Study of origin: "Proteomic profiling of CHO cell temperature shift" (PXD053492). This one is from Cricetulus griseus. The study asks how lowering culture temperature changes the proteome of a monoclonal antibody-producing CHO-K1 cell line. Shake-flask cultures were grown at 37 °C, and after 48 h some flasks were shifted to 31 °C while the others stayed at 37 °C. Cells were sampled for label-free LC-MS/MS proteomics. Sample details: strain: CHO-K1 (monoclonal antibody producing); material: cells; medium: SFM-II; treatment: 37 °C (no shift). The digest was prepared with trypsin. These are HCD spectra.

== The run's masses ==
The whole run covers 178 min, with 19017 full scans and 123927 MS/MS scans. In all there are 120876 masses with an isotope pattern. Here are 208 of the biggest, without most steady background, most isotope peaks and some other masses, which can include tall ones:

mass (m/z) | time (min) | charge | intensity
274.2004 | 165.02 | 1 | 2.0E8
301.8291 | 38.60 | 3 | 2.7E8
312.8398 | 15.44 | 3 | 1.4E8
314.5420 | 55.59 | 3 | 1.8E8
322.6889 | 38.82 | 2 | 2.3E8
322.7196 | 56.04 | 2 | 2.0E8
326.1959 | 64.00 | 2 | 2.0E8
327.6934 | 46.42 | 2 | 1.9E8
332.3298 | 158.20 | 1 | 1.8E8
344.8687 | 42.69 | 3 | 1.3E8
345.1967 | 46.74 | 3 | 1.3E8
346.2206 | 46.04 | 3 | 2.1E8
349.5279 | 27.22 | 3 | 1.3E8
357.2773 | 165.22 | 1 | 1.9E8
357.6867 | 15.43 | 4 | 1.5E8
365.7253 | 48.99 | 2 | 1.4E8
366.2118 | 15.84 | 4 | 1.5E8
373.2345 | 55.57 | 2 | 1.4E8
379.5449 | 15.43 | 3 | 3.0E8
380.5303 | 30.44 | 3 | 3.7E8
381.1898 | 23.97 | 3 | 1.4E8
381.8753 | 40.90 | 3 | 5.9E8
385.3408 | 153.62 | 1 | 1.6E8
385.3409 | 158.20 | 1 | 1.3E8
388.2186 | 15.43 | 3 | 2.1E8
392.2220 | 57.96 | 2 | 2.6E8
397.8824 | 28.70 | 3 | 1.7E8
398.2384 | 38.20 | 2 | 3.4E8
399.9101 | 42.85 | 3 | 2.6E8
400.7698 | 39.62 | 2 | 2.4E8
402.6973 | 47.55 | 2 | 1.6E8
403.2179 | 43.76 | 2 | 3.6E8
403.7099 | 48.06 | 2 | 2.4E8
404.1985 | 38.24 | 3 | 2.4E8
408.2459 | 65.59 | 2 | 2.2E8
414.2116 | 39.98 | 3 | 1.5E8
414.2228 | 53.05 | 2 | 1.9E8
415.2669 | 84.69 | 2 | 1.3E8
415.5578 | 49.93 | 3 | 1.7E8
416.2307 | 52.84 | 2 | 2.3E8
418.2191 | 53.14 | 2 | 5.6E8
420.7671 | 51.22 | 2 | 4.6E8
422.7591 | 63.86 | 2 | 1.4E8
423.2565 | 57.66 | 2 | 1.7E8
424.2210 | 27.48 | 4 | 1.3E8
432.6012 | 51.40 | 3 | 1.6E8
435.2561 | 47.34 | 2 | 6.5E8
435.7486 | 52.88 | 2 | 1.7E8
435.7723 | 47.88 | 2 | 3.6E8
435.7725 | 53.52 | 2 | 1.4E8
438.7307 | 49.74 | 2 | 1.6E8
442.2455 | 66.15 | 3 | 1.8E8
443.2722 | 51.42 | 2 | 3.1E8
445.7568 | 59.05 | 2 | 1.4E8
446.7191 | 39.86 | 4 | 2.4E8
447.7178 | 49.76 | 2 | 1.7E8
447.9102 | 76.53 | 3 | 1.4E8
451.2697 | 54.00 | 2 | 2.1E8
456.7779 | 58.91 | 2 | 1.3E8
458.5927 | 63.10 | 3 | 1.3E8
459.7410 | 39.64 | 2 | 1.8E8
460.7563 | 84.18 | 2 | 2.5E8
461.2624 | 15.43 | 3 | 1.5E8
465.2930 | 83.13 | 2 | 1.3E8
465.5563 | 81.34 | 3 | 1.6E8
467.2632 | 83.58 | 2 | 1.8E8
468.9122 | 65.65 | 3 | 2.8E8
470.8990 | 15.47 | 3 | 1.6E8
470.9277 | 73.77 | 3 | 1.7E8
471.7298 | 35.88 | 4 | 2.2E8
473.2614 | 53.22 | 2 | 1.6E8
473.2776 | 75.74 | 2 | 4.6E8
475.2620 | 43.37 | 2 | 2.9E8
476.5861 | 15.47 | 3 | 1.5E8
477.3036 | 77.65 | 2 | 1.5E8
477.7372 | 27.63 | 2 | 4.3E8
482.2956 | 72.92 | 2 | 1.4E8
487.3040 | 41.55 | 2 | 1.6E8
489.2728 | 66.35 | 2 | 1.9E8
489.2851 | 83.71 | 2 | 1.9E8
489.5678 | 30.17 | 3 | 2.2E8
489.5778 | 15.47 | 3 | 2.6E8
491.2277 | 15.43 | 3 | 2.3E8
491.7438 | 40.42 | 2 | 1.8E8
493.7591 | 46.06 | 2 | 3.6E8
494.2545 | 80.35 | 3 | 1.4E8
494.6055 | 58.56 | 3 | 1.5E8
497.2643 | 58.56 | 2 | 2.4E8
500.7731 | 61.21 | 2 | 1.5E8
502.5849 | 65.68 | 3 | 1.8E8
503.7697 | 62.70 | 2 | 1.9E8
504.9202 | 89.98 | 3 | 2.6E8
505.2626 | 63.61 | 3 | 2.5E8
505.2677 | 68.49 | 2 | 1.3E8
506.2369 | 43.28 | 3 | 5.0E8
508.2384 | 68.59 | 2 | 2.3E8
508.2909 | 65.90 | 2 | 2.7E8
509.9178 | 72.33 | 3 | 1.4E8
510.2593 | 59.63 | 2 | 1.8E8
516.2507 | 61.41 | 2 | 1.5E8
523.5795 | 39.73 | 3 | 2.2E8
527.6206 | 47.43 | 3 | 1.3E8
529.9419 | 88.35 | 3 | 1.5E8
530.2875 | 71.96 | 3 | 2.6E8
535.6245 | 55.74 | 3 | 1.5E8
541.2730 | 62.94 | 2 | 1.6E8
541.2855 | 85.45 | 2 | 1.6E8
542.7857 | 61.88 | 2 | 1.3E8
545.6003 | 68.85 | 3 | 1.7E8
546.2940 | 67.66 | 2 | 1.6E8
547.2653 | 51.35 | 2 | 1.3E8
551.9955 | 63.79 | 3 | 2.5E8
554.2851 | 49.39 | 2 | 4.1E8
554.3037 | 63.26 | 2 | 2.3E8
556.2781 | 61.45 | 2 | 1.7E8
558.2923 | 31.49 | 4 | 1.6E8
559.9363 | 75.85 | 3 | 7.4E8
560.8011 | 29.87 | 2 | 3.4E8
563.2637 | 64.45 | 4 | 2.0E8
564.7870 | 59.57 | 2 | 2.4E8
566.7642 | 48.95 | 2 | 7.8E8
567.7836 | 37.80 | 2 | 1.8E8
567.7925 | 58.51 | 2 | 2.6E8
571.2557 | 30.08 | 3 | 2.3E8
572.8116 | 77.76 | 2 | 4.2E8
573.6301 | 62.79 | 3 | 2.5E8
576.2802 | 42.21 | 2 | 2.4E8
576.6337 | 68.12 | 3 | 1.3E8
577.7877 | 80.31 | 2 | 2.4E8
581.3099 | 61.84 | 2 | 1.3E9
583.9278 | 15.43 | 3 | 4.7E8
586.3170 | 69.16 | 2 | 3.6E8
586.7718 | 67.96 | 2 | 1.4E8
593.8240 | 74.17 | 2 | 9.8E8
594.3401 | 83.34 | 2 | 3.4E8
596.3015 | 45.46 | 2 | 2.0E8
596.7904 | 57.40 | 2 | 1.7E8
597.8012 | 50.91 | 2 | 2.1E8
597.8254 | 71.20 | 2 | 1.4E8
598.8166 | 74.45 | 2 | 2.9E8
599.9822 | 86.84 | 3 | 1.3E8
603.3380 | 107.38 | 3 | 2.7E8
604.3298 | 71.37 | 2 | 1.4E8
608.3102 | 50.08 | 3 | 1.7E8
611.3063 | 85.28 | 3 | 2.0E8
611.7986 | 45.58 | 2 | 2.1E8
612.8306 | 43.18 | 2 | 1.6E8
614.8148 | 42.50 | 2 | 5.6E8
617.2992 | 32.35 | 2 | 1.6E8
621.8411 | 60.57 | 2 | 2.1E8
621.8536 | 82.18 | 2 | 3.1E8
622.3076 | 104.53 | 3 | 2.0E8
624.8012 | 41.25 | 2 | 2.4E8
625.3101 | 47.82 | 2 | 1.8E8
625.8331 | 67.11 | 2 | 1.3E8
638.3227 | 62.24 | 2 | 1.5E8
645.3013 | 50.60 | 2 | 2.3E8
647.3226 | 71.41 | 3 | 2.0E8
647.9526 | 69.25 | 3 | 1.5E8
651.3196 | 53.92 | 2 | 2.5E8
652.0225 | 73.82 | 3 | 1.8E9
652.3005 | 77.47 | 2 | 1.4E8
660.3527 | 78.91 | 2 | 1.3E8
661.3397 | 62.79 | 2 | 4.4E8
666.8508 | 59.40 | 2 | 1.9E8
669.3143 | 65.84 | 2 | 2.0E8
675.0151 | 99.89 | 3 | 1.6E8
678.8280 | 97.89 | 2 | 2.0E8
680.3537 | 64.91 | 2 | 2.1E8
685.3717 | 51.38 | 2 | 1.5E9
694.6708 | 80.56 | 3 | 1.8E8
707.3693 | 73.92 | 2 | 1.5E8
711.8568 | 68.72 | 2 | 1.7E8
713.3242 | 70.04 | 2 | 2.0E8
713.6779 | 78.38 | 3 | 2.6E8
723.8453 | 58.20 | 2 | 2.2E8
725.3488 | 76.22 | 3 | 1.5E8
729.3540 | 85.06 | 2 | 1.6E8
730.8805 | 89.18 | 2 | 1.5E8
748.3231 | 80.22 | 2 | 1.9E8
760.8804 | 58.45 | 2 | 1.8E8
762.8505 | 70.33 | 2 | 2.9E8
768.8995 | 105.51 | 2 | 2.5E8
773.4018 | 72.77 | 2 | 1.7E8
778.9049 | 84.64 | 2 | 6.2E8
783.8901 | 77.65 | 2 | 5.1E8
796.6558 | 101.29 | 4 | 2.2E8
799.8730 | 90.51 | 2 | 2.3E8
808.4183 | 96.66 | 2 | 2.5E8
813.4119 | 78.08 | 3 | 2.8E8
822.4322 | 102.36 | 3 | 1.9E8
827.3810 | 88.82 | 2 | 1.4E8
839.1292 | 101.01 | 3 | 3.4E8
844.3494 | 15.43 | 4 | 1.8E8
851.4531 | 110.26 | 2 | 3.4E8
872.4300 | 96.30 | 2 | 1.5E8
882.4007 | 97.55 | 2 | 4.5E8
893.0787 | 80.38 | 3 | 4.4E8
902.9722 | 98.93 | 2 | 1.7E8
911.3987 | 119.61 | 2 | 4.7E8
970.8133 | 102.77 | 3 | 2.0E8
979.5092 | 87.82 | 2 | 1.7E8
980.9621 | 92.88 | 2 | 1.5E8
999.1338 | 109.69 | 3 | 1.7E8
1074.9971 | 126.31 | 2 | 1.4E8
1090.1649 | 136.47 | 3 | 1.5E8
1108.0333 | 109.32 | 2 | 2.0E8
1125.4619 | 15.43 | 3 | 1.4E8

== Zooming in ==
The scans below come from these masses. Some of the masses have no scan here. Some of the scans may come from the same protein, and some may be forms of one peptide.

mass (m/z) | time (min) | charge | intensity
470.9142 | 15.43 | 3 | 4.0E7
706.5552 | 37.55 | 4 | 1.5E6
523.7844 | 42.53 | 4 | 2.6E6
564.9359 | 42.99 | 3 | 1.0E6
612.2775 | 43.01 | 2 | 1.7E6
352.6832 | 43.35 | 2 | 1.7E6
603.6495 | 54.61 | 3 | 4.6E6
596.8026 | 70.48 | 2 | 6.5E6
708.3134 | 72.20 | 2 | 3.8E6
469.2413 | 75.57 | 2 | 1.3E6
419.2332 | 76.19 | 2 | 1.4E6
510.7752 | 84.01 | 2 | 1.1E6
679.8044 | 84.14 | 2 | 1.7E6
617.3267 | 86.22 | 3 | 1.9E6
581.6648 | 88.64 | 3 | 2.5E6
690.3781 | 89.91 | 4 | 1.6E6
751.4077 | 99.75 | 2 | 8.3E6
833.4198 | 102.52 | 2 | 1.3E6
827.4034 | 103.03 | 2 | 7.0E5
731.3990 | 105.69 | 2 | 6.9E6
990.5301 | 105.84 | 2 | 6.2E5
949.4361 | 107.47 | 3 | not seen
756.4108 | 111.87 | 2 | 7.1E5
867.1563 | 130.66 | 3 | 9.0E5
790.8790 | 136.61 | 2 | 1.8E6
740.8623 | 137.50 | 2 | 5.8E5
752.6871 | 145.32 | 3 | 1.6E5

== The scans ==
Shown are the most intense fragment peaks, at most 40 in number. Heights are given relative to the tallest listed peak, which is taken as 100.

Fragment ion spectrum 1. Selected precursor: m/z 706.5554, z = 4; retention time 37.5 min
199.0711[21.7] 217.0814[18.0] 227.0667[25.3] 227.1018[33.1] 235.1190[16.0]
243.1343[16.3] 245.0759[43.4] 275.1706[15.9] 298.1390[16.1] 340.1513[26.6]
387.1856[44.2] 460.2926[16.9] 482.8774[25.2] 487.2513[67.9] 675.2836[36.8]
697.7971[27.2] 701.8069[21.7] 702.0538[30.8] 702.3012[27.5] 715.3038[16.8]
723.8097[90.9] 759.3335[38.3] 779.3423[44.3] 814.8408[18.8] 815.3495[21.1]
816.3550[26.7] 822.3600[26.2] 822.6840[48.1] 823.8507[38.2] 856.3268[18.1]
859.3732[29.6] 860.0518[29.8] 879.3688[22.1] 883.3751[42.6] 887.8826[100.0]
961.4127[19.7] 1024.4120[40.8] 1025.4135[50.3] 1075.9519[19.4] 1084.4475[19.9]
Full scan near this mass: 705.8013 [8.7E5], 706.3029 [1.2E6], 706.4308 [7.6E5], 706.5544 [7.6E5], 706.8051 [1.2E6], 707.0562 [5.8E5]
Rank 1: EDLEGKDNFGAEAPHQNGEC[+57.0215]HPNEK isolated at M+1
Posterior probability: 99%
Protein: Heat shock protein 105 kDa (HSPH1, Q60446)
Peak identities: 217.0814 is a2, 227.0667 is b2-H2O, 235.1190 is internal PH, 243.1343 is internal LE, 245.0759 is b2, 298.1390 is internal EAP, 340.1513 is b3-H2O, 482.8774 is y12+++, 487.2513 is y4, 675.2836 is y11++, 701.8069 is p-H2O++++, 702.0538 is p-NH3++++, 702.3012 is p-NH3++++ iso1, 715.3038 is y12-NH3++, 723.8097 is y12++, 759.3335 is y13++, 779.3423 is y21+++, 814.8408 is y14-H2O++, 815.3495 is y14-NH3++, 822.3600 is y22+++, 823.8507 is y14++, 859.3732 is y15++, 860.0518 is y23+++, 879.3688 is y16-NH3++, 883.3751 is b8-H2O, 887.8826 is y16++, 961.4127 is y17++, 1075.9519 is y19++, 1084.4475 is y9

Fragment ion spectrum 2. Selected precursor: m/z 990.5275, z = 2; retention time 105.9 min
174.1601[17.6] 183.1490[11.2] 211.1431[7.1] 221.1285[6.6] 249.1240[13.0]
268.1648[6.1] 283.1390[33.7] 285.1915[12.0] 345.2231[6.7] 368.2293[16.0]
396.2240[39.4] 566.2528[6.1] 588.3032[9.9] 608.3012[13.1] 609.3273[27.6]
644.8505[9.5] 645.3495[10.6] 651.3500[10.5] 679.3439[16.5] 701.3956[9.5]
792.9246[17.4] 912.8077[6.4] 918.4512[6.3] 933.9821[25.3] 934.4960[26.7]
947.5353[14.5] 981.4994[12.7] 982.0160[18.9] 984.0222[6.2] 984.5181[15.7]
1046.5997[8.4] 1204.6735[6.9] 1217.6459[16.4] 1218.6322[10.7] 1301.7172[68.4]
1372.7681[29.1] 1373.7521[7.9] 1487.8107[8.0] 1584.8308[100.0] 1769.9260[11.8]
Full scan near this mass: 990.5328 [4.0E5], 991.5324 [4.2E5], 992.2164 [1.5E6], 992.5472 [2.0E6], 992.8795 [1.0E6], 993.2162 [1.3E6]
Rank 1: LPGQPDAPGTVFVLGGEGLR
Posterior probability: 99%
Protein: Chronophin (Pdxp, A0A3L7I513)
Peak identities: 183.1490 is a2, 211.1431 is b2, 268.1648 is b3, 283.1390 is internal PGQ, 345.2231 is y3, 368.2293 is a4, 396.2240 is b4, 566.2528 is internal PGQPDA, 588.3032 is y6, 608.3012 is b6, 651.3500 is a7, 679.3439 is b7, 701.3956 is y7, 792.9246 is y16++, 933.9821 is y19++, 947.5353 is y9, 982.0160 is p-NH3++, 1046.5997 is y10, 1204.6735 is y12, 1301.7172 is y13, 1372.7681 is y14, 1487.8107 is y15, 1584.8308 is y16, 1769.9260 is y18

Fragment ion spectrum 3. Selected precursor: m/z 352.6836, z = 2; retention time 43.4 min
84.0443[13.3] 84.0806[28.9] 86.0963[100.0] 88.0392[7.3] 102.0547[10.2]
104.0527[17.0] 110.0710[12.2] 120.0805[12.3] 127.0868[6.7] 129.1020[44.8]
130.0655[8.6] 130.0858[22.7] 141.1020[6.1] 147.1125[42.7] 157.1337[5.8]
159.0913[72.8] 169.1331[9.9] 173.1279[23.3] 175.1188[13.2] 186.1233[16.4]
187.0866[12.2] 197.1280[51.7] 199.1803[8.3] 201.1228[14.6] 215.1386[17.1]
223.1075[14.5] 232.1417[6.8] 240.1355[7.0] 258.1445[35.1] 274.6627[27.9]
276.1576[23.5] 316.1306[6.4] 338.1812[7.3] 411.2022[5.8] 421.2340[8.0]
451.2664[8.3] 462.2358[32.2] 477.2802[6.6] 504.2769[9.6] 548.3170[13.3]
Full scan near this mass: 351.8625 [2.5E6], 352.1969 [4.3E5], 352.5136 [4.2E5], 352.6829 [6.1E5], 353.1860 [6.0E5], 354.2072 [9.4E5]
Rank 1: not identified

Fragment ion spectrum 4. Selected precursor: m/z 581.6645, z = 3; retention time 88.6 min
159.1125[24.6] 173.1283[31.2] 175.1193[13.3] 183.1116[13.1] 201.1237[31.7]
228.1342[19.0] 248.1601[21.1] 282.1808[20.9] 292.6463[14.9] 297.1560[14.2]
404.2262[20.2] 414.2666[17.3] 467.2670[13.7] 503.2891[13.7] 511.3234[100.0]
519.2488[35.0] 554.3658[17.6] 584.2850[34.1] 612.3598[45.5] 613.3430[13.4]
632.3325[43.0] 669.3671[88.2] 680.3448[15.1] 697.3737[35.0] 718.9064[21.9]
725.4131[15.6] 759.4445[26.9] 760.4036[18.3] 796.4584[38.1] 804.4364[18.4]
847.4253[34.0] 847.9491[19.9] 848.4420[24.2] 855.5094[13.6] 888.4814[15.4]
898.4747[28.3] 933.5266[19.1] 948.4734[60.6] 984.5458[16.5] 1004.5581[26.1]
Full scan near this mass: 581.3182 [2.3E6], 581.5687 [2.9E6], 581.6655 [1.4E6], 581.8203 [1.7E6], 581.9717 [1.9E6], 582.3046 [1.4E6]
Rank 1: LKQIAPGFEFTPPLGK
Posterior probability: 90%
Protein: Uncharacterized protein LOC118238197 (LOC118238197, A0A9J7K0H3)
Peak identities: 159.1125 is y3++, 282.1808 is internal IAP, 414.2666 is y4, 511.3234 is y5, 554.3658 is b5, 759.4445 is y7, 855.5094 is b8, 888.4814 is y8, 984.5458 is b9

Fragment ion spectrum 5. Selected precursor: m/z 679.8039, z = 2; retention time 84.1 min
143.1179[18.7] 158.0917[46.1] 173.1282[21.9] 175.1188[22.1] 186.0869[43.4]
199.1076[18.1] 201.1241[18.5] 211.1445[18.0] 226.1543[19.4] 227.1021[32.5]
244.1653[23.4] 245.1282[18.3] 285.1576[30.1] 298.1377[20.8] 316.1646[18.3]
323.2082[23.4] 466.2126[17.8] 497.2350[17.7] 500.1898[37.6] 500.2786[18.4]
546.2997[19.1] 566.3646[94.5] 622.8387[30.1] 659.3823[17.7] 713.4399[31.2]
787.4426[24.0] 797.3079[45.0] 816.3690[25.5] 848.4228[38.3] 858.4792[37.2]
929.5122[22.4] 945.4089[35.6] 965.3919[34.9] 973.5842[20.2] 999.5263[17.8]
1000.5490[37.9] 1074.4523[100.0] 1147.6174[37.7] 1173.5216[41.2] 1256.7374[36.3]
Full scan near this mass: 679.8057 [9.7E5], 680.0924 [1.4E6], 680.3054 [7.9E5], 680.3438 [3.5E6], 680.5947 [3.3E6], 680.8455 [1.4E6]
Rank 1: NAVEECVYEFR
Posterior probability: 99%
Protein: Heat shock protein 105 kDa (HSPH1, Q60446)
Peak identities: 158.0917 is a2, 175.1188 is y1, 186.0869 is b2, 285.1576 is b3, 816.3690 is y6, 945.4089 is y7, 1074.4523 is y8, 1173.5216 is y9

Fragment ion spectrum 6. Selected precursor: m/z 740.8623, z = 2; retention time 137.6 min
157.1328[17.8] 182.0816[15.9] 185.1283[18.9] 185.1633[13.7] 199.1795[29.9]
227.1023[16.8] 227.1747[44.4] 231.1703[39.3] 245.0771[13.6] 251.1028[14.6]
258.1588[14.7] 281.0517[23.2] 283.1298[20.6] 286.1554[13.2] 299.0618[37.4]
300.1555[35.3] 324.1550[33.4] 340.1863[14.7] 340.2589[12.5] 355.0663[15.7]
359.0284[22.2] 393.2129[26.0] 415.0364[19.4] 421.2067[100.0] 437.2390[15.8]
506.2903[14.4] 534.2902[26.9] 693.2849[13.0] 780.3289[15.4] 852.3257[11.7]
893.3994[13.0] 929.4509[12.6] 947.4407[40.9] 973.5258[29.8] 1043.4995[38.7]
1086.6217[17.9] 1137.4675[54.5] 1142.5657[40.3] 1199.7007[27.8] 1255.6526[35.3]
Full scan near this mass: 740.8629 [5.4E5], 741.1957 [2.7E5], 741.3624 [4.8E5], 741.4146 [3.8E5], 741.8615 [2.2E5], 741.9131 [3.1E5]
Rank 1: WVYDESLEDIVL
Posterior probability: 99%
Protein: rRNA adenine N(6)-methyltransferase (Tfb2m, A0A8C2LEF8)
Peak identities: 231.1703 is y2, 258.1588 is a2, 286.1554 is b2, 693.2849 is b5, 780.3289 is b6, 893.3994 is b7, 1137.4675 is b9

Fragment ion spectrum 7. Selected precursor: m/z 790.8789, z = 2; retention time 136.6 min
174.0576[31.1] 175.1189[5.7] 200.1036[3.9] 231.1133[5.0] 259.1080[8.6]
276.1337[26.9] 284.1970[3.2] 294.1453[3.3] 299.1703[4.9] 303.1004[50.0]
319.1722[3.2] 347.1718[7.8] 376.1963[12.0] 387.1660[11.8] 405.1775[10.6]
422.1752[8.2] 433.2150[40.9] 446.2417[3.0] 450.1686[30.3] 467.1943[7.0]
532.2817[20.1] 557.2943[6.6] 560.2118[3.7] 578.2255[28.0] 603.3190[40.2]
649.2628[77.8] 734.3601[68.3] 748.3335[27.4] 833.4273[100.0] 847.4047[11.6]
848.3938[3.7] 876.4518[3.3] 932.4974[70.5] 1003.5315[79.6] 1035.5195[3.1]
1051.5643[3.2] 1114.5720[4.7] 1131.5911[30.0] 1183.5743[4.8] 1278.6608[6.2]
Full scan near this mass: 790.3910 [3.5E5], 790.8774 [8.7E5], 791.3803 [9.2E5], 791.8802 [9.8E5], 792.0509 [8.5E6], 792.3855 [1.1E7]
Rank 1: [+42.0106]-MEFQAVVMAVGGGSR
Posterior probability: 99%
Protein: E3 ubiquitin-protein ligase HECTD3 (I79_002967, G3GYR1)
Peak identities: 174.0576 is b1, 175.1189 is y1, 200.1036 is internal QA, 276.1337 is internal FQ, 299.1703 is internal QAV, 303.1004 is b2, 319.1722 is y3, 347.1718 is internal FQA, 376.1963 is y4, 387.1660 is internal EFQ-H2O, 405.1775 is internal EFQ, 422.1752 is a3, 433.2150 is y5, 446.2417 is internal FQAV, 450.1686 is b3, 532.2817 is y6, 557.2943 is y12-H2O++, 560.2118 is b4-H2O, 578.2255 is b4, 603.3190 is y7, 649.2628 is b5, 734.3601 is y8, 748.3335 is b6, 833.4273 is y9, 847.4047 is b7, 932.4974 is y10, 1003.5315 is y11, 1114.5720 is y12-NH3, 1131.5911 is y12, 1278.6608 is y13

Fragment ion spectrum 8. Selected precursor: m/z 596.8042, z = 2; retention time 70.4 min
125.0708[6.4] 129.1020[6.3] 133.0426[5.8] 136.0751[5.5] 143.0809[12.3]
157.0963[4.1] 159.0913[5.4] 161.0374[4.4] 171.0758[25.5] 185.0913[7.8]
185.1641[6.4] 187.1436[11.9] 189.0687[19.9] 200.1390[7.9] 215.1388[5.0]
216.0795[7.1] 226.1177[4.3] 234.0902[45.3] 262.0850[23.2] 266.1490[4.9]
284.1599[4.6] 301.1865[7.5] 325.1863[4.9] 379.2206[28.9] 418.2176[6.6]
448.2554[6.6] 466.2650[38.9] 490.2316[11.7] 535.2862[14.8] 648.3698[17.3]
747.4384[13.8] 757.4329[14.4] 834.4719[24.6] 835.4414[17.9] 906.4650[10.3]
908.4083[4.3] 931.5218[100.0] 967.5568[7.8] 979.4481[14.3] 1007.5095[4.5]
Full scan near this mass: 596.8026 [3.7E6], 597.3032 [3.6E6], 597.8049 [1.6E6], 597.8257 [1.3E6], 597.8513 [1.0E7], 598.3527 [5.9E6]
Rank 1: C[+57.0215]TPSVISFGPK
Posterior probability: 99%
Protein: Heat shock protein 105 kDa (HSPH1, Q60446)
Peak identities: 129.1020 is y1-H2O, 133.0426 is a1, 157.0963 is internal PS-CO, 185.0913 is internal PS, 234.0902 is a2, 262.0850 is b2, 284.1599 is y3-NH3, 301.1865 is y3, 448.2554 is y4, 466.2650 is y9++, 535.2862 is y5, 648.3698 is y6, 747.4384 is y7, 834.4719 is y8, 931.5218 is y9

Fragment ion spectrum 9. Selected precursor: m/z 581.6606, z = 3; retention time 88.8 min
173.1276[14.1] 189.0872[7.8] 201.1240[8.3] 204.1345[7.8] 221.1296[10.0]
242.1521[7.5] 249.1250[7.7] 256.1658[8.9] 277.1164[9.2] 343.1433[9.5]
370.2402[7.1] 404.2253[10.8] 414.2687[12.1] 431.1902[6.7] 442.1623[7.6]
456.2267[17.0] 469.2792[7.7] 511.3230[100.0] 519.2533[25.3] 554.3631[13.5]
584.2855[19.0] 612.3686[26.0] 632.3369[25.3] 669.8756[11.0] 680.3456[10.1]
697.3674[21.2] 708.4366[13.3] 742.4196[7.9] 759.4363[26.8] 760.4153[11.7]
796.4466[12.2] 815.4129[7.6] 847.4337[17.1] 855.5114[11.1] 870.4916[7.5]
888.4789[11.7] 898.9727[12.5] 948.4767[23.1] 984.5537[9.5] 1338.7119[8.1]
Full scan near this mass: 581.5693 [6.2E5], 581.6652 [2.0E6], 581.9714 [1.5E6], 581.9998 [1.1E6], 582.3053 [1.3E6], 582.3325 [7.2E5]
The same precursor as scan 4 and at about the same time. The peaks in common include that scan's b5, b8, b9, y4, y5, y7 and y8.
Rank 1: LKQIAPGFEFTPPLGK
Posterior probability: 90%
Protein: Uncharacterized protein LOC118238197 (LOC118238197, A0A9J7K0H3)
Peak identities: 204.1345 is y2, 256.1658 is y5++, 277.1164 is internal FE, 370.2402 is b3, 414.2687 is y4, 431.1902 is internal PGFE, 511.3230 is y5, 554.3631 is b5, 612.3686 is y6, 708.4366 is b7, 742.4196 is y7-NH3, 759.4363 is y7, 855.5114 is b8, 888.4789 is y8, 984.5537 is b9

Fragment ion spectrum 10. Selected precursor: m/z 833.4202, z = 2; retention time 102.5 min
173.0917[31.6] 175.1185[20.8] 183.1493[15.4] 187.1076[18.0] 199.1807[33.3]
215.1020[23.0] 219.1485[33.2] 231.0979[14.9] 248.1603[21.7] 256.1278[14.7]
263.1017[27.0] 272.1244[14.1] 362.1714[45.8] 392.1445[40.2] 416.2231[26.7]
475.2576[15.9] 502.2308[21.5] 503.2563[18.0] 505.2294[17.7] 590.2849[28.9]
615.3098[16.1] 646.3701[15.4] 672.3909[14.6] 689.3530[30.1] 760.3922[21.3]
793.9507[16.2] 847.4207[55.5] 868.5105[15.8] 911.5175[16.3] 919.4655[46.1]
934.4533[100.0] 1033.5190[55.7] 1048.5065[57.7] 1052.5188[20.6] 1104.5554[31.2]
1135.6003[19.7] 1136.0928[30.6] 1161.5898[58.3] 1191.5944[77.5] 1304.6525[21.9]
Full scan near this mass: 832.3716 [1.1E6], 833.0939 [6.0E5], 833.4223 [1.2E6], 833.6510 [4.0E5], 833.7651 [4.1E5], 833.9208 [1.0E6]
Rank 1: DVFLSAVSSAVSSPGSR
Posterior probability: 99%
Protein: Tudor domain-containing protein 7 (H671_2g6181, A0A061IID8)
Peak identities: 175.1185 is y1, 187.1076 is a2, 215.1020 is b2, 272.1244 is internal SSP, 362.1714 is b3, 416.2231 is y4, 475.2576 is b4, 503.2563 is y5, 590.2849 is y6, 615.3098 is b6-H2O, 689.3530 is y7, 760.3922 is y8, 847.4207 is y9, 934.4533 is y10, 1033.5190 is y11, 1104.5554 is y12, 1191.5944 is y13
Likely co-fragmented peptide: FDEILEASDGIMVAR (2+, m/z 833.40): 263.1017 is b2, 392.1445 is b3, 505.2294 is b4, 646.3701 is y6, 919.4655 is y9, 1048.5065 is y10, 1161.5898 is y11

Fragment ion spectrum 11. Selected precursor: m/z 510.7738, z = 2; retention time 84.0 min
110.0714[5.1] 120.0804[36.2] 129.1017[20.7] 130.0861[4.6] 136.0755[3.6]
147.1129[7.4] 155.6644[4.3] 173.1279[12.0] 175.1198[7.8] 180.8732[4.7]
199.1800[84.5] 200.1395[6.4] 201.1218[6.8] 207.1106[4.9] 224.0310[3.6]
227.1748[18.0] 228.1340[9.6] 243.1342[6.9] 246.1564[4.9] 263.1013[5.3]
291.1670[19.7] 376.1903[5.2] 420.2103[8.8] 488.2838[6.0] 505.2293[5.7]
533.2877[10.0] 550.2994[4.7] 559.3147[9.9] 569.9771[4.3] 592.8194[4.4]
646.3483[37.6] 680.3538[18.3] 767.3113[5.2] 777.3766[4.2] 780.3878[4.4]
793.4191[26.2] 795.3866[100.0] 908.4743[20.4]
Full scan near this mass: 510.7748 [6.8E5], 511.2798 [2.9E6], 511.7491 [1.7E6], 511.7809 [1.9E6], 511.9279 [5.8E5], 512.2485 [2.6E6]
Rank 1: GGLFSALEAR
Posterior probability: 99%
Protein: Chromodomain-helicase-DNA-binding protein 1-like (Chd1l, A0A9J7F510)
Peak identities: 120.0804 is imm(F), 175.1198 is y1, 200.1395 is a3, 228.1340 is b3, 246.1564 is y2, 488.2838 is y4, 559.3147 is y5, 646.3483 is b7, 793.4191 is y7
Likely co-fragmented peptide: LIDFLESGK (2+, m/z 511.28): 147.1129 is y1, 227.1748 is b2, 291.1670 is y3, 420.2103 is y4, 795.3866 is y7, 908.4743 is y8

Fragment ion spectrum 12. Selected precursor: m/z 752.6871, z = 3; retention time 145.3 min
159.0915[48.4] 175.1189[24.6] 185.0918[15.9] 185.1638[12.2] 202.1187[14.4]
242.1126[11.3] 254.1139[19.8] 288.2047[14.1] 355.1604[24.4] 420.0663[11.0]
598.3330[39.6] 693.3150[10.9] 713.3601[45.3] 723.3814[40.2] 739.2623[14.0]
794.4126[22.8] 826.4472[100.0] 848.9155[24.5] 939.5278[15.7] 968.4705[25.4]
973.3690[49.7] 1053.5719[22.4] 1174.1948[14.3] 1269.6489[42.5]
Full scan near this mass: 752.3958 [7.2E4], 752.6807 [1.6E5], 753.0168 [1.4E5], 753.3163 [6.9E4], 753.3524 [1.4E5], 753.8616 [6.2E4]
Rank 1: [+42.0106]-AAC[+57.0215]TGGPGSWSENILDYFLR
Posterior probability: 90%
Protein: Family with sequence similarity 151, member B (Fam151b, G3HXB0)
Peak identities: 159.0915 is imm(W), 175.1189 is y1, 185.0918 is b2, 242.1126 is internal PGS, 288.2047 is y2, 598.3330 is y4, 713.3601 is y5, 826.4472 is y6, 848.9155 is y14++, 939.5278 is y7, 1053.5719 is y8, 1269.6489 is y10

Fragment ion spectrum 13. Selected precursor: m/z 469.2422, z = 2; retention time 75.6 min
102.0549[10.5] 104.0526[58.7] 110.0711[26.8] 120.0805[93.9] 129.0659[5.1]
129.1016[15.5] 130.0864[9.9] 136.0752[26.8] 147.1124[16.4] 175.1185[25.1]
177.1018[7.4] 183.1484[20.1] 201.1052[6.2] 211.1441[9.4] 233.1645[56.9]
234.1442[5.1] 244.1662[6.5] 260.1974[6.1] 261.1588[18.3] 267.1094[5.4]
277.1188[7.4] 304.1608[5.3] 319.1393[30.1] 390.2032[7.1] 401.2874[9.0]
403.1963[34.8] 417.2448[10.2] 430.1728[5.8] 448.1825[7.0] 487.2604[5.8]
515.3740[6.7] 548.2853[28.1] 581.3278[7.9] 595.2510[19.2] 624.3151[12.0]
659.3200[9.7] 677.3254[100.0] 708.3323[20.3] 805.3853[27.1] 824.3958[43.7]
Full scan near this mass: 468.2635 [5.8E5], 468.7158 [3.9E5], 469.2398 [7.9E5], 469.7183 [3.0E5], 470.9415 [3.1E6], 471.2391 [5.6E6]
Rank 1: LFEMIER
Posterior probability: 99%
Protein: rRNA adenine N(6)-methyltransferase (Tfb2m, A0A8C2LEF8)
Peak identities: 102.0549 is imm(E), 104.0526 is imm(M), 120.0805 is imm(F), 175.1185 is y1, 233.1645 is a2, 261.1588 is b2, 277.1188 is internal FE, 304.1608 is y2, 390.2032 is b3, 417.2448 is y3, 548.2853 is y4, 659.3200 is y5-H2O, 677.3254 is y5, 824.3958 is y6

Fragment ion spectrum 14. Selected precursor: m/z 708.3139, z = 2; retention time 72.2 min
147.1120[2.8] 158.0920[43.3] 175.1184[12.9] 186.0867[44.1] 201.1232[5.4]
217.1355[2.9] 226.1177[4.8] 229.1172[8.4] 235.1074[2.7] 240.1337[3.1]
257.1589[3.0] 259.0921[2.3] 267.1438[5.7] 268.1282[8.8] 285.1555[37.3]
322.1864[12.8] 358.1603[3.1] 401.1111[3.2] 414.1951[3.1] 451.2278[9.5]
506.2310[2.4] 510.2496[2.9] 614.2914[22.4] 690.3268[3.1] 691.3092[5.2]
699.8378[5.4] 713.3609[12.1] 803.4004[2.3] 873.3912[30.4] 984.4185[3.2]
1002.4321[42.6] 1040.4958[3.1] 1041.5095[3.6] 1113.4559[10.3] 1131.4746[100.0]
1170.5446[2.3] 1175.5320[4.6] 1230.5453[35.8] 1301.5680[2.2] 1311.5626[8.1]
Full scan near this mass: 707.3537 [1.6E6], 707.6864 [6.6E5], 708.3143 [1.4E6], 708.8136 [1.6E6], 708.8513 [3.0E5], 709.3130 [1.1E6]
Against scan 5, this peptide measures about 57.02 Da heavier. Shared peaks include that scan's b2, b3 and y1. Moved by the same mass: scan 5's y6 to 873.3912, y7 to 1002.4321, y8 to 1131.4746, y9 to 1230.5453.
Rank 1: NAVEEC[+57.0215]VYEFR
Posterior probability: 99%
Protein: Heat shock protein 105 kDa (HSPH1, Q60446)
Peak identities: 158.0920 is a2, 175.1184 is y1, 186.0867 is b2, 201.1232 is internal VE-CO, 229.1172 is internal VE, 257.1589 is a3, 259.0921 is internal EE, 267.1438 is b3-H2O, 268.1282 is b3-NH3, 285.1555 is b3, 322.1864 is y2, 358.1603 is internal VEE, 414.1951 is b4, 451.2278 is y3, 614.2914 is y4, 713.3609 is y5, 873.3912 is y6, 984.4185 is y7-H2O, 1002.4321 is y7, 1113.4559 is y8-H2O, 1131.4746 is y8, 1230.5453 is y9, 1301.5680 is y10

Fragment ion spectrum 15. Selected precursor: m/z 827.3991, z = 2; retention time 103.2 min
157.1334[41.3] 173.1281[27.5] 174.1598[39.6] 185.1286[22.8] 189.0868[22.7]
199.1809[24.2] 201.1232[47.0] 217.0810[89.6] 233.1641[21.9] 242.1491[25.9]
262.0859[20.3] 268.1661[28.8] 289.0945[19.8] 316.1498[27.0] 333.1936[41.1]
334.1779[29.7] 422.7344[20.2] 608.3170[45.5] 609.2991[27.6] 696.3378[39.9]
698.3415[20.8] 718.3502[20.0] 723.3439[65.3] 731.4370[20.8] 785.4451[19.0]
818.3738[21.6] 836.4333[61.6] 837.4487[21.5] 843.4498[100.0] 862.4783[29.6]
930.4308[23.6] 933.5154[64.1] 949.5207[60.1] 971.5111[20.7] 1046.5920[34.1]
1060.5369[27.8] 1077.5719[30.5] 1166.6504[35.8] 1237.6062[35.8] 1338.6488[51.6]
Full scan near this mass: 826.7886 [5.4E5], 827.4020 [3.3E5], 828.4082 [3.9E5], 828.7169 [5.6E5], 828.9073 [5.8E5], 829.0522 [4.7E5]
Rank 1: SEVTC[+57.0215]QLIDFQWK
Posterior probability: 99%
Protein: COMM domain-containing protein 6 (Commd6, A0A8C2MZI9)
Peak identities: 173.1281 is internal VT-CO, 189.0868 is a2, 201.1232 is internal VT, 217.0810 is b2, 242.1491 is internal QL, 262.0859 is internal TC[+57.0215], 289.0945 is internal C[+57.0215]Q, 316.1498 is b3, 333.1936 is y2, 608.3170 is y4, 723.3439 is y5, 818.3738 is b7, 836.4333 is y6, 949.5207 is y7, 1060.5369 is y8-NH3, 1077.5719 is y8, 1237.6062 is y9, 1338.6488 is y10

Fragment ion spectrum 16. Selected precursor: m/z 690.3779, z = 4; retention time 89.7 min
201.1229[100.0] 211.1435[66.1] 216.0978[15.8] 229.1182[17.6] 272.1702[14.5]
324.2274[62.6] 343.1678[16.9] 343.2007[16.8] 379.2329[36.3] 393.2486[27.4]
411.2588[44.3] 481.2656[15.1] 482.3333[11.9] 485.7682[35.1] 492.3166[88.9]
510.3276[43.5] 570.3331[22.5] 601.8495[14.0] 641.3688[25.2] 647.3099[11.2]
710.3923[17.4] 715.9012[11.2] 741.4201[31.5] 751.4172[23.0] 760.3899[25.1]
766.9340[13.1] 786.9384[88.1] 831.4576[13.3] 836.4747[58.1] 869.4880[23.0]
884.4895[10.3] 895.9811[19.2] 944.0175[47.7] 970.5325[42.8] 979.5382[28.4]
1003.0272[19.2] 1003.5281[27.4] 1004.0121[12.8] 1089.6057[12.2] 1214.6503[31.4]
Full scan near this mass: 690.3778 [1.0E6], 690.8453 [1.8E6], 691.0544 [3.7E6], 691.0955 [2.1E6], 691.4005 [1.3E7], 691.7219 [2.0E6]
Rank 1: VKEQLEAAKPEPVIEEVDLANLAPR
Posterior probability: 90%
Protein: Coiled-coil domain containing 12 (Ccdc12, G3HKS3)
Peak identities: 211.1435 is b2-NH3, 272.1702 is y2, 570.3331 is y5, 641.3688 is y6, 710.3923 is b13++, 766.9340 is b14++, 831.4576 is b15++, 895.9811 is b16++, 1003.0272 is b18++, 1003.5281 is b18++ iso1
Likely co-fragmented peptide: DINAYNGDEPTNKLPFPIIDDKNR (4+, m/z 690.59): 229.1182 is b2, 647.3099 is y5, 760.3899 is y6, 970.5325 is y8, 1214.6503 is y10

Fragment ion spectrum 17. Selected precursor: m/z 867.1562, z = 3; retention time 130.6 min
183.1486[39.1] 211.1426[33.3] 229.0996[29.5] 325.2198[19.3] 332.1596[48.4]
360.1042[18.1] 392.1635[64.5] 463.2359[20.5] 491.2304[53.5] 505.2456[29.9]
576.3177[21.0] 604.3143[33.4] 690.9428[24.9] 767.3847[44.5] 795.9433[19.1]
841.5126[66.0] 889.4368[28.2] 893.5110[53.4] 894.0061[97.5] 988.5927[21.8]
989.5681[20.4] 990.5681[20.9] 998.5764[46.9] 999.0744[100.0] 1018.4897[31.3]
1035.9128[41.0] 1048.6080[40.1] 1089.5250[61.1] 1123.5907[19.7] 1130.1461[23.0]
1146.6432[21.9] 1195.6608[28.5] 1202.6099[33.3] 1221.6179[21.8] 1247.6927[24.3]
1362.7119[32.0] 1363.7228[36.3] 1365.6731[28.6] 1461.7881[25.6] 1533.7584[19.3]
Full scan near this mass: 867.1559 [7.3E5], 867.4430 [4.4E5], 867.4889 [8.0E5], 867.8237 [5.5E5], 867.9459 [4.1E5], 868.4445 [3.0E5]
Rank 1: IPMYVPIPVKVDTGTFPITEIIR
Posterior probability: 90%
Protein: Uncharacterized protein LOC118238197 (LOC118238197, A0A9J7K0H3)
Peak identities: 183.1486 is a2, 211.1426 is b2, 325.2198 is internal PVK, 392.1635 is internal PMY, 491.2304 is internal PMYV, 505.2456 is b4, 576.3177 is a5, 604.3143 is b5, 841.5126 is y7, 893.5110 is y16++, 894.0061 is y16++ iso1, 988.5927 is y8, 989.5681 is y18-H2O++, 998.5764 is y18++, 999.0744 is y18++ iso1, 1146.6432 is y10, 1247.6927 is y11, 1362.7119 is y12, 1363.7228 is y12 iso1, 1461.7881 is y13
Likely co-fragmented peptide: SIPAYLAETLYYAMK (2+, m/z 867.44): 1018.4897 is y8, 1089.5250 is y9, 1202.6099 is y10, 1365.6731 is y11, 1533.7584 is y13

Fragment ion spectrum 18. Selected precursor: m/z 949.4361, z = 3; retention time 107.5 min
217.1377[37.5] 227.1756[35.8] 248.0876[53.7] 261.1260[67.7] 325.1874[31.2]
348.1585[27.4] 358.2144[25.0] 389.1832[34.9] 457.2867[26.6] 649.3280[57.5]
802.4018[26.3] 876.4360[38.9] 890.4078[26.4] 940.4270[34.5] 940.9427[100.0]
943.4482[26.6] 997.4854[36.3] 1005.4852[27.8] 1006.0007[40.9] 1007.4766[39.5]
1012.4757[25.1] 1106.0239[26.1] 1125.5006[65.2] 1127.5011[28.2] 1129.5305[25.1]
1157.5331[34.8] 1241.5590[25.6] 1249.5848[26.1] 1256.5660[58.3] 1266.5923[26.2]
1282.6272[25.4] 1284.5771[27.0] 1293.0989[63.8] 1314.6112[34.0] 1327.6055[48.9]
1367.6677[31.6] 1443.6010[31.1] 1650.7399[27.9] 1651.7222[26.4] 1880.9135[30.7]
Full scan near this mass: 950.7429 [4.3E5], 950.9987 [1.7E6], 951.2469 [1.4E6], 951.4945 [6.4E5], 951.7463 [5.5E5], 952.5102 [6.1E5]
Rank 1: LM[+15.9949]SSNSTDLPLNIEC[+57.0215]FMNDKDVSAK isolated at M+1
Posterior probability: 90%
Protein: Heat shock protein 105 kDa (HSPH1, Q60446)
Peak identities: 261.1260 is b2, 325.1874 is internal PLN, 348.1585 is b3, 876.4360 is y8, 940.9427 is y16++, 943.4482 is p-NH3+++, 997.4854 is y17++, 1007.4766 is y9, 1157.5331 is b11-H2O, 1249.5848 is y22++, 1284.5771 is y23-NH3++, 1293.0989 is y23++, 1314.6112 is b23++, 1443.6010 is y12, 1880.9135 is y16

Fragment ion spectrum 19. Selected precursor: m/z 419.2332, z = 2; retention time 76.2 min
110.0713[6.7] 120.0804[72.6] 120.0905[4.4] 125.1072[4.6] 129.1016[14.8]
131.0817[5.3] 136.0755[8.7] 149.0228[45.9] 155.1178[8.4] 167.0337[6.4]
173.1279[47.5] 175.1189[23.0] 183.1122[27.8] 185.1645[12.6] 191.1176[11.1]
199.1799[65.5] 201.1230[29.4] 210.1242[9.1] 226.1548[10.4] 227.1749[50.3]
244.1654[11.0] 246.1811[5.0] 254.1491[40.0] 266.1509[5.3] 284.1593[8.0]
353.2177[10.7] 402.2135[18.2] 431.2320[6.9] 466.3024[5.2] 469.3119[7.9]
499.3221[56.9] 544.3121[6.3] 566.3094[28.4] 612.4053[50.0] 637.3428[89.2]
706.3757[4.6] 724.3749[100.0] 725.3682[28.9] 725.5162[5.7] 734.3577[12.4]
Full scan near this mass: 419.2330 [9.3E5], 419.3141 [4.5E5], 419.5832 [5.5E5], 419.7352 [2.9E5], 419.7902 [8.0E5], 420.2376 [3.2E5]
Rank 1: LSAFPFR
Posterior probability: 99%
Protein: 4-hydroxy-2-oxoglutarate aldolase, mitochondrial (Hoga1, A0A8C2LUT2)
Peak identities: 120.0804 is imm(F), 173.1279 is a2, 175.1189 is y1, 183.1122 is b2-H2O, 201.1230 is b2, 244.1654 is a3, 254.1491 is b3-H2O, 402.2135 is y3-NH3, 566.3094 is y4, 637.3428 is y5, 724.3749 is y6

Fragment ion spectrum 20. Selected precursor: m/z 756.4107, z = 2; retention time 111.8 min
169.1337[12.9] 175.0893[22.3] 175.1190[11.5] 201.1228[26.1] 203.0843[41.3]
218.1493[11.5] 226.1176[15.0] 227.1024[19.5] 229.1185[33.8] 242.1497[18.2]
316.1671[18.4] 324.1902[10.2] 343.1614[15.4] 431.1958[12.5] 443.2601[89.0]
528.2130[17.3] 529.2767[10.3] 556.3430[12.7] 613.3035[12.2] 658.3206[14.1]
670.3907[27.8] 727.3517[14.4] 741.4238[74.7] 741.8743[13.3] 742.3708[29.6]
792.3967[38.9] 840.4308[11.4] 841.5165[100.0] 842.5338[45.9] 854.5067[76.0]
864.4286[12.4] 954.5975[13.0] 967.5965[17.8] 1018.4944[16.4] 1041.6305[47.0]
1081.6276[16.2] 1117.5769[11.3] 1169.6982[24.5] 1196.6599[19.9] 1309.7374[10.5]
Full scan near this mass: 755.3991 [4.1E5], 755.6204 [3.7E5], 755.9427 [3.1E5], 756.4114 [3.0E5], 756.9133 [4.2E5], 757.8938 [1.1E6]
Rank 1: MALDNLLANLPQAK
Posterior probability: 99%
Protein: GTPase-activating protein and VPS9 domain-containing protein 1 (Gapvd1, A0A8C2QG51)
Peak identities: 175.0893 is a2, 201.1228 is y2-NH3, 203.0843 is b2, 218.1493 is y2, 226.1176 is internal PQ, 229.1185 is internal LD, 316.1671 is b3, 343.1614 is internal LDN, 431.1958 is b4, 443.2601 is y4, 528.2130 is b5-NH3, 556.3430 is y5, 658.3206 is b6, 670.3907 is y6, 741.4238 is y7, 854.5067 is y8, 967.5965 is y9, 1081.6276 is y10, 1196.6599 is y11, 1309.7374 is y12

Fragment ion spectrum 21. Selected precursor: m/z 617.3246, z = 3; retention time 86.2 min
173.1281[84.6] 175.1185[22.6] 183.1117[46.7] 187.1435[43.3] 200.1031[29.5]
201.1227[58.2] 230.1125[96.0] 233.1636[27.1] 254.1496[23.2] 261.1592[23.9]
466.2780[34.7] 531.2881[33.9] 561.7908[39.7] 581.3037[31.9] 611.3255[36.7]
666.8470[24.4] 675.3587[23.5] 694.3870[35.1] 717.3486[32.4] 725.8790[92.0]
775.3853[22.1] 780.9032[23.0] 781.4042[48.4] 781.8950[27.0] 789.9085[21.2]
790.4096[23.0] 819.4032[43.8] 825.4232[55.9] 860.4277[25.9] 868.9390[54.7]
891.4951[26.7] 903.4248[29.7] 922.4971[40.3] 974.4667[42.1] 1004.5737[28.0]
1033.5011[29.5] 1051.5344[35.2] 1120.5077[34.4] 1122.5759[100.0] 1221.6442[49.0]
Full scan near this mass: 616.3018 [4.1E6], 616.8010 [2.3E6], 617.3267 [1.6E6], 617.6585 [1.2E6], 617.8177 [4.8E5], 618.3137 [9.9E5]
Rank 1: LSAQTQVAEDILDKYR
Posterior probability: 99%
Protein: GTPase-activating protein and VPS9 domain-containing protein 1 (Gapvd1, A0A8C2QG51)
Peak identities: 173.1281 is a2, 175.1185 is y1, 183.1117 is b2-H2O, 200.1031 is internal AQ, 201.1227 is b2, 230.1125 is internal QT, 254.1496 is b3-H2O, 466.2780 is y3, 561.7908 is y9++, 581.3037 is y4, 611.3255 is y10++, 666.8470 is y11-NH3++, 675.3587 is y11++, 694.3870 is y5, 725.8790 is y12++, 780.9032 is y13-H2O++, 789.9085 is y13++, 790.4096 is y13++ iso1, 825.4232 is y14++, 860.4277 is y15-NH3++, 868.9390 is y15++, 922.4971 is y7, 1051.5344 is y8, 1122.5759 is y9, 1221.6442 is y10

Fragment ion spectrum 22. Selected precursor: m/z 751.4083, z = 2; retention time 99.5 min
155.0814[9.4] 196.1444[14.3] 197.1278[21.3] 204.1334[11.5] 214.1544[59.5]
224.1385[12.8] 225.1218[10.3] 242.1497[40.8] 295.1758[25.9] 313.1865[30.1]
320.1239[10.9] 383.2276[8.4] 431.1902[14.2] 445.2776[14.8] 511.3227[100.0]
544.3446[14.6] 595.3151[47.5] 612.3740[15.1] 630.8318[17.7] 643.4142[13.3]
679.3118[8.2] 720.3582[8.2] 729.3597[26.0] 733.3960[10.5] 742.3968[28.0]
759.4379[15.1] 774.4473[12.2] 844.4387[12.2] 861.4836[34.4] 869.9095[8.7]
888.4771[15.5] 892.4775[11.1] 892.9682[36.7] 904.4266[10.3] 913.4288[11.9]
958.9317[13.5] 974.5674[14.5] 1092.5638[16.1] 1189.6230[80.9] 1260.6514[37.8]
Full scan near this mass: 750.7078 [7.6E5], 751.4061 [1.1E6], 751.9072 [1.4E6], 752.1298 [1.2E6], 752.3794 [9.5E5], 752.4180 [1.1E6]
Compared with scan 9, the neutral mass is about 241.16 Da lighter. The peaks in common include that scan's y2, y5, y6, y7 and y8.
Rank 1: QIAPGFEFTPPLGK
Posterior probability: 90%
Protein: Uncharacterized protein LOC118238197 (LOC118238197, A0A9J7K0H3)
Peak identities: 155.0814 is internal PG, 204.1334 is y2, 214.1544 is a2, 224.1385 is b2-H2O, 225.1218 is b2-NH3, 242.1497 is b2, 295.1758 is b3-H2O, 313.1865 is b3, 431.1902 is internal PGFE, 511.3227 is y5, 595.3151 is y11++, 612.3740 is y6, 630.8318 is y12++, 679.3118 is internal PGFEFT, 742.3968 is p-H2O++, 759.4379 is y7, 888.4771 is y8, 1092.5638 is y10, 1189.6230 is y11, 1260.6514 is y12
Likely co-fragmented peptide: IQHSITAQDHQPTPDSC[+57.0215]IISMVVGQLK (4+, m/z 751.63): 445.2776 is y4, 544.3446 is y5, 643.4142 is y6, 774.4473 is y7, 861.4836 is y8, 974.5674 is y9

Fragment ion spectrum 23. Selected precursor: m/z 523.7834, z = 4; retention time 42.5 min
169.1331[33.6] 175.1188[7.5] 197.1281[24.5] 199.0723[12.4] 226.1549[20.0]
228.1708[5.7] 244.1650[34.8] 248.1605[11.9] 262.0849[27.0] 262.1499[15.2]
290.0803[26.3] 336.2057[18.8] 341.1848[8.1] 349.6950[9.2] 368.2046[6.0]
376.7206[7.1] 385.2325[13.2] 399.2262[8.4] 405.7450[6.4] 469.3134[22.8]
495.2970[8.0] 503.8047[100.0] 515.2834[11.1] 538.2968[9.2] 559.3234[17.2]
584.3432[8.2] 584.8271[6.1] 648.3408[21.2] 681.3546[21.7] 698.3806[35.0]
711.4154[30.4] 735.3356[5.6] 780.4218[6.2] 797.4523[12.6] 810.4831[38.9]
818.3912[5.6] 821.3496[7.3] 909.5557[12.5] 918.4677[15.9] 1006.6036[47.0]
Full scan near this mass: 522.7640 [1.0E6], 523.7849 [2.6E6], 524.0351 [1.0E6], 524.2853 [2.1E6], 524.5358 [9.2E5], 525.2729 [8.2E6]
Rank 1: VKELNNVC[+57.0215]EPVVNQPKPK
Posterior probability: 99%
Protein: Heat shock protein 105 kDa (HSPH1, Q60446)
Peak identities: 169.1331 is internal PV-CO, 197.1281 is internal PV, 226.1549 is y2-H2O, 228.1708 is b2, 244.1650 is y2, 262.0849 is internal C[+57.0215]E-CO, 290.0803 is internal C[+57.0215]E, 336.2057 is y9+++, 341.1848 is b6-NH3++, 349.6950 is b6++, 399.2262 is b7++, 405.7450 is y7++, 469.3134 is y4, 495.2970 is y9-NH3++, 503.8047 is y9++, 538.2968 is internal PVVNQ, 559.3234 is y10-H2O++, 584.3432 is b5, 648.3408 is y11++, 681.3546 is b6-NH3, 698.3806 is b6, 711.4154 is y6, 780.4218 is b7-NH3, 797.4523 is b7, 810.4831 is y7, 909.5557 is y8, 1006.6036 is y9

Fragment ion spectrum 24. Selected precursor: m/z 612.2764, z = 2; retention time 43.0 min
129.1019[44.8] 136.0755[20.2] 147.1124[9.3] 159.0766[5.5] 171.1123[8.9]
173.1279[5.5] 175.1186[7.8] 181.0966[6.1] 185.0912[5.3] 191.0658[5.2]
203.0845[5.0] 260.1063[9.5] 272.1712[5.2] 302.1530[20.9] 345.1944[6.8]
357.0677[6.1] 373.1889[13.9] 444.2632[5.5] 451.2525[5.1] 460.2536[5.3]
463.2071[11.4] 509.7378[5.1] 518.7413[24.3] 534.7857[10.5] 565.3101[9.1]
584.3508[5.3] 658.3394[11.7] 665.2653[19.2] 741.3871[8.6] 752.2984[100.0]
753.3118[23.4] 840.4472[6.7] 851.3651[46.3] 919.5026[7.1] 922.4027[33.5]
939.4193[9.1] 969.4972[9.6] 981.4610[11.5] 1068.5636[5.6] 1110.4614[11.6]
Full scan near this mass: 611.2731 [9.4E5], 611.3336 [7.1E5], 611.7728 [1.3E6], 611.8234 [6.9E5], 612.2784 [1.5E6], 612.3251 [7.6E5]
Rank 1: LGMAVSSDQC[+57.0215]R
Posterior probability: 99%
Protein: COMM domain-containing protein 6 (Commd6, A0A8C2MZI9)
Peak identities: 171.1123 is b2, 175.1186 is y1, 203.0845 is internal MA, 260.1063 is internal GMA, 302.1530 is b3, 345.1944 is a4, 373.1889 is b4, 463.2071 is y3, 665.2653 is y5, 752.2984 is y6, 851.3651 is y7, 922.4027 is y8, 1110.4614 is y10

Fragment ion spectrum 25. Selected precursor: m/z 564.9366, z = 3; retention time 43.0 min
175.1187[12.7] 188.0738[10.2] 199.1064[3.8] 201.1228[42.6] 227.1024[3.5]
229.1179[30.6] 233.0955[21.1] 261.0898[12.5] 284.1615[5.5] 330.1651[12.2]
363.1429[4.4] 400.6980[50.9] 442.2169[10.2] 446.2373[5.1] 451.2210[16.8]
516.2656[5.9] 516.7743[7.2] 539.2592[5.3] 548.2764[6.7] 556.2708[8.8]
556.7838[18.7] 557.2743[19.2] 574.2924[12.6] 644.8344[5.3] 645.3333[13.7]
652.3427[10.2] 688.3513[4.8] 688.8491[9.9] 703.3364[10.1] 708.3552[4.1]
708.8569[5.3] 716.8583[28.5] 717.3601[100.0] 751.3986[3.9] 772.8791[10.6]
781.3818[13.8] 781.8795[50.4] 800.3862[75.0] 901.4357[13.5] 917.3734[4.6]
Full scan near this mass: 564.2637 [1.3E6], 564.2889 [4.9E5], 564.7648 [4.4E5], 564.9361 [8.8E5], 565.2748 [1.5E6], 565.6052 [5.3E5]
Rank 1: MEGSGSLGLEETGNRR
Posterior probability: 90%
Protein: Nuclear inhibitor of protein phosphatase 1 (Ppp1r8, G3H203)
Peak identities: 175.1187 is y1, 233.0955 is a2, 261.0898 is b2, 516.2656 is y9++, 644.8344 is y12++, 688.3513 is y13++, 716.8583 is y14++, 781.3818 is y15++

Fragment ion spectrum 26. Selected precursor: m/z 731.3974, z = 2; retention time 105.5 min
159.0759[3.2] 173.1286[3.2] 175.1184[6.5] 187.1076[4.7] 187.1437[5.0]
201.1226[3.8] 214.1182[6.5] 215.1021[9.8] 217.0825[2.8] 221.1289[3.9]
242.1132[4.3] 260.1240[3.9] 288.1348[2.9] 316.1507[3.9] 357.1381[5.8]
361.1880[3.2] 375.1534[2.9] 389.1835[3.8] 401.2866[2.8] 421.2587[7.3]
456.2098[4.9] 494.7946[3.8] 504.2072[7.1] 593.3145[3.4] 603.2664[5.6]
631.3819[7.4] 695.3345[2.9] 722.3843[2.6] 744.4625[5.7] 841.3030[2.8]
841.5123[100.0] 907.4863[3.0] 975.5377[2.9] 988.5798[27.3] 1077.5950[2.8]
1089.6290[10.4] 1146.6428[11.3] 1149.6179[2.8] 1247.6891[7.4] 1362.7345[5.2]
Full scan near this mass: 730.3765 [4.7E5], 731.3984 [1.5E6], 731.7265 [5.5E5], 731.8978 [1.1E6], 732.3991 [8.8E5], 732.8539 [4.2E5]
Relative to scan 17, the neutral mass is about 1137.67 Da lighter. Recurring here: scan 17's y7, y8, y10, y11 and y12.
Rank 1: VDTGTFPITEIIR
Posterior probability: 99%
Protein: Uncharacterized protein LOC118238197 (LOC118238197, A0A9J7K0H3)
Peak identities: 159.0759 is internal TG, 175.1184 is y1, 187.1076 is a2, 215.1021 is b2, 217.0825 is internal DT, 242.1132 is internal TGT-H2O, 260.1240 is internal TGT, 316.1507 is b3, 375.1534 is internal DTGT, 401.2866 is y3, 421.2587 is y7++, 456.2098 is b5-H2O, 494.7946 is y8++, 603.2664 is b6-H2O, 631.3819 is y5, 722.3843 is p-H2O++, 744.4625 is y6, 841.5123 is y7, 988.5798 is y8, 1089.6290 is y9, 1146.6428 is y10, 1247.6891 is y11, 1362.7345 is y12

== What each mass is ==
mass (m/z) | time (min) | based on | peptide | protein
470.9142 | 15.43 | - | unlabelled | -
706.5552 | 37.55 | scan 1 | EDLEGKDNFGAEAPHQNGEC[+57.0215]HPNEK isolated at M+1 | HSPH1
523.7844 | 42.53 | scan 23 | VKELNNVC[+57.0215]EPVVNQPKPK | HSPH1
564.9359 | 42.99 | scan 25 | MEGSGSLGLEETGNRR | Ppp1r8
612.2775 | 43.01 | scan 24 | LGMAVSSDQC[+57.0215]R | Commd6
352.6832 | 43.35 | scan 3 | unlabelled | -
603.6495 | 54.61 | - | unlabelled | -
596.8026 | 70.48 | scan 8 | C[+57.0215]TPSVISFGPK | HSPH1
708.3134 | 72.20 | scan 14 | NAVEEC[+57.0215]VYEFR | HSPH1
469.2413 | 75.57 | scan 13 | LFEMIER | Tfb2m
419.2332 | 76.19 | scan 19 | LSAFPFR | Hoga1
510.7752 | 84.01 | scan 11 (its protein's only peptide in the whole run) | GGLFSALEAR | Chd1l (rests on one peptide)
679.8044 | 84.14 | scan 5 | NAVEECVYEFR | HSPH1
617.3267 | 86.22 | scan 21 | LSAQTQVAEDILDKYR | Gapvd1
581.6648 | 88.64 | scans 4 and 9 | LKQIAPGFEFTPPLGK | Uncharacterized protein LOC118238197 (A0A9J7K0H3)
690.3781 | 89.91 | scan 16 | VKEQLEAAKPEPVIEEVDLANLAPR | Ccdc12
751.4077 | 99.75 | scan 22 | QIAPGFEFTPPLGK | Uncharacterized protein LOC118238197 (A0A9J7K0H3)
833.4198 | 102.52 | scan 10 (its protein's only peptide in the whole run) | DVFLSAVSSAVSSPGSR | Tudor domain-containing protein 7 (A0A061IID8) (rests on one peptide)
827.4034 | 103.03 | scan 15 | SEVTC[+57.0215]QLIDFQWK | Commd6
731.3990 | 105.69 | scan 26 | VDTGTFPITEIIR | Uncharacterized protein LOC118238197 (A0A9J7K0H3)
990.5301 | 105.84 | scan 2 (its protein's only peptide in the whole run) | LPGQPDAPGTVFVLGGEGLR | Pdxp (rests on one peptide)
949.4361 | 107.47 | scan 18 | LM[+15.9949]SSNSTDLPLNIEC[+57.0215]FMNDKDVSAK isolated at M+1 | HSPH1
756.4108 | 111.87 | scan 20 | MALDNLLANLPQAK | Gapvd1
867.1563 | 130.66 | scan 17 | IPMYVPIPVKVDTGTFPITEIIR | Uncharacterized protein LOC118238197 (A0A9J7K0H3)
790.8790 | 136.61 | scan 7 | [+42.0106]-MEFQAVVMAVGGGSR | E3 ubiquitin-protein ligase HECTD3 (G3GYR1)
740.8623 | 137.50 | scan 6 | WVYDESLEDIVL | Tfb2m
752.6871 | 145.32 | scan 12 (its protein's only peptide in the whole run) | [+42.0106]-AAC[+57.0215]TGGPGSWSENILDYFLR | Fam151b (rests on one peptide)

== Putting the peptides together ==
- Scans 1, 5, 8, 14, 18 and 23: 5 peptides of Heat shock protein 105 kDa (HSPH1, Q60446). These scans cover residues 34-44, 276-300, 637-647, 790-807 and 826-850 of its 858 residues.
- Scans 4, 9, 17, 22 and 26: 4 peptides of Uncharacterized protein LOC118238197 (LOC118238197, A0A9J7K0H3). These scans cover residues 194-209 and 339-361 of its 583 residues.
- Scans 6 and 13: 2 peptides of rRNA adenine N(6)-methyltransferase (Tfb2m, A0A8C2LEF8). These scans cover residues 372-378 and 386-397 of its 397 residues.
- Scans 15 and 24: 2 peptides of COMM domain-containing protein 6 (Commd6, A0A8C2MZI9). These scans cover residues 15-38 of its 87 residues.
- Scans 20 and 21: 2 peptides of GTPase-activating protein and VPS9 domain-containing protein 1 (Gapvd1, A0A8C2QG51). These scans cover residues 435-448 and 1047-1062 of its 1485 residues.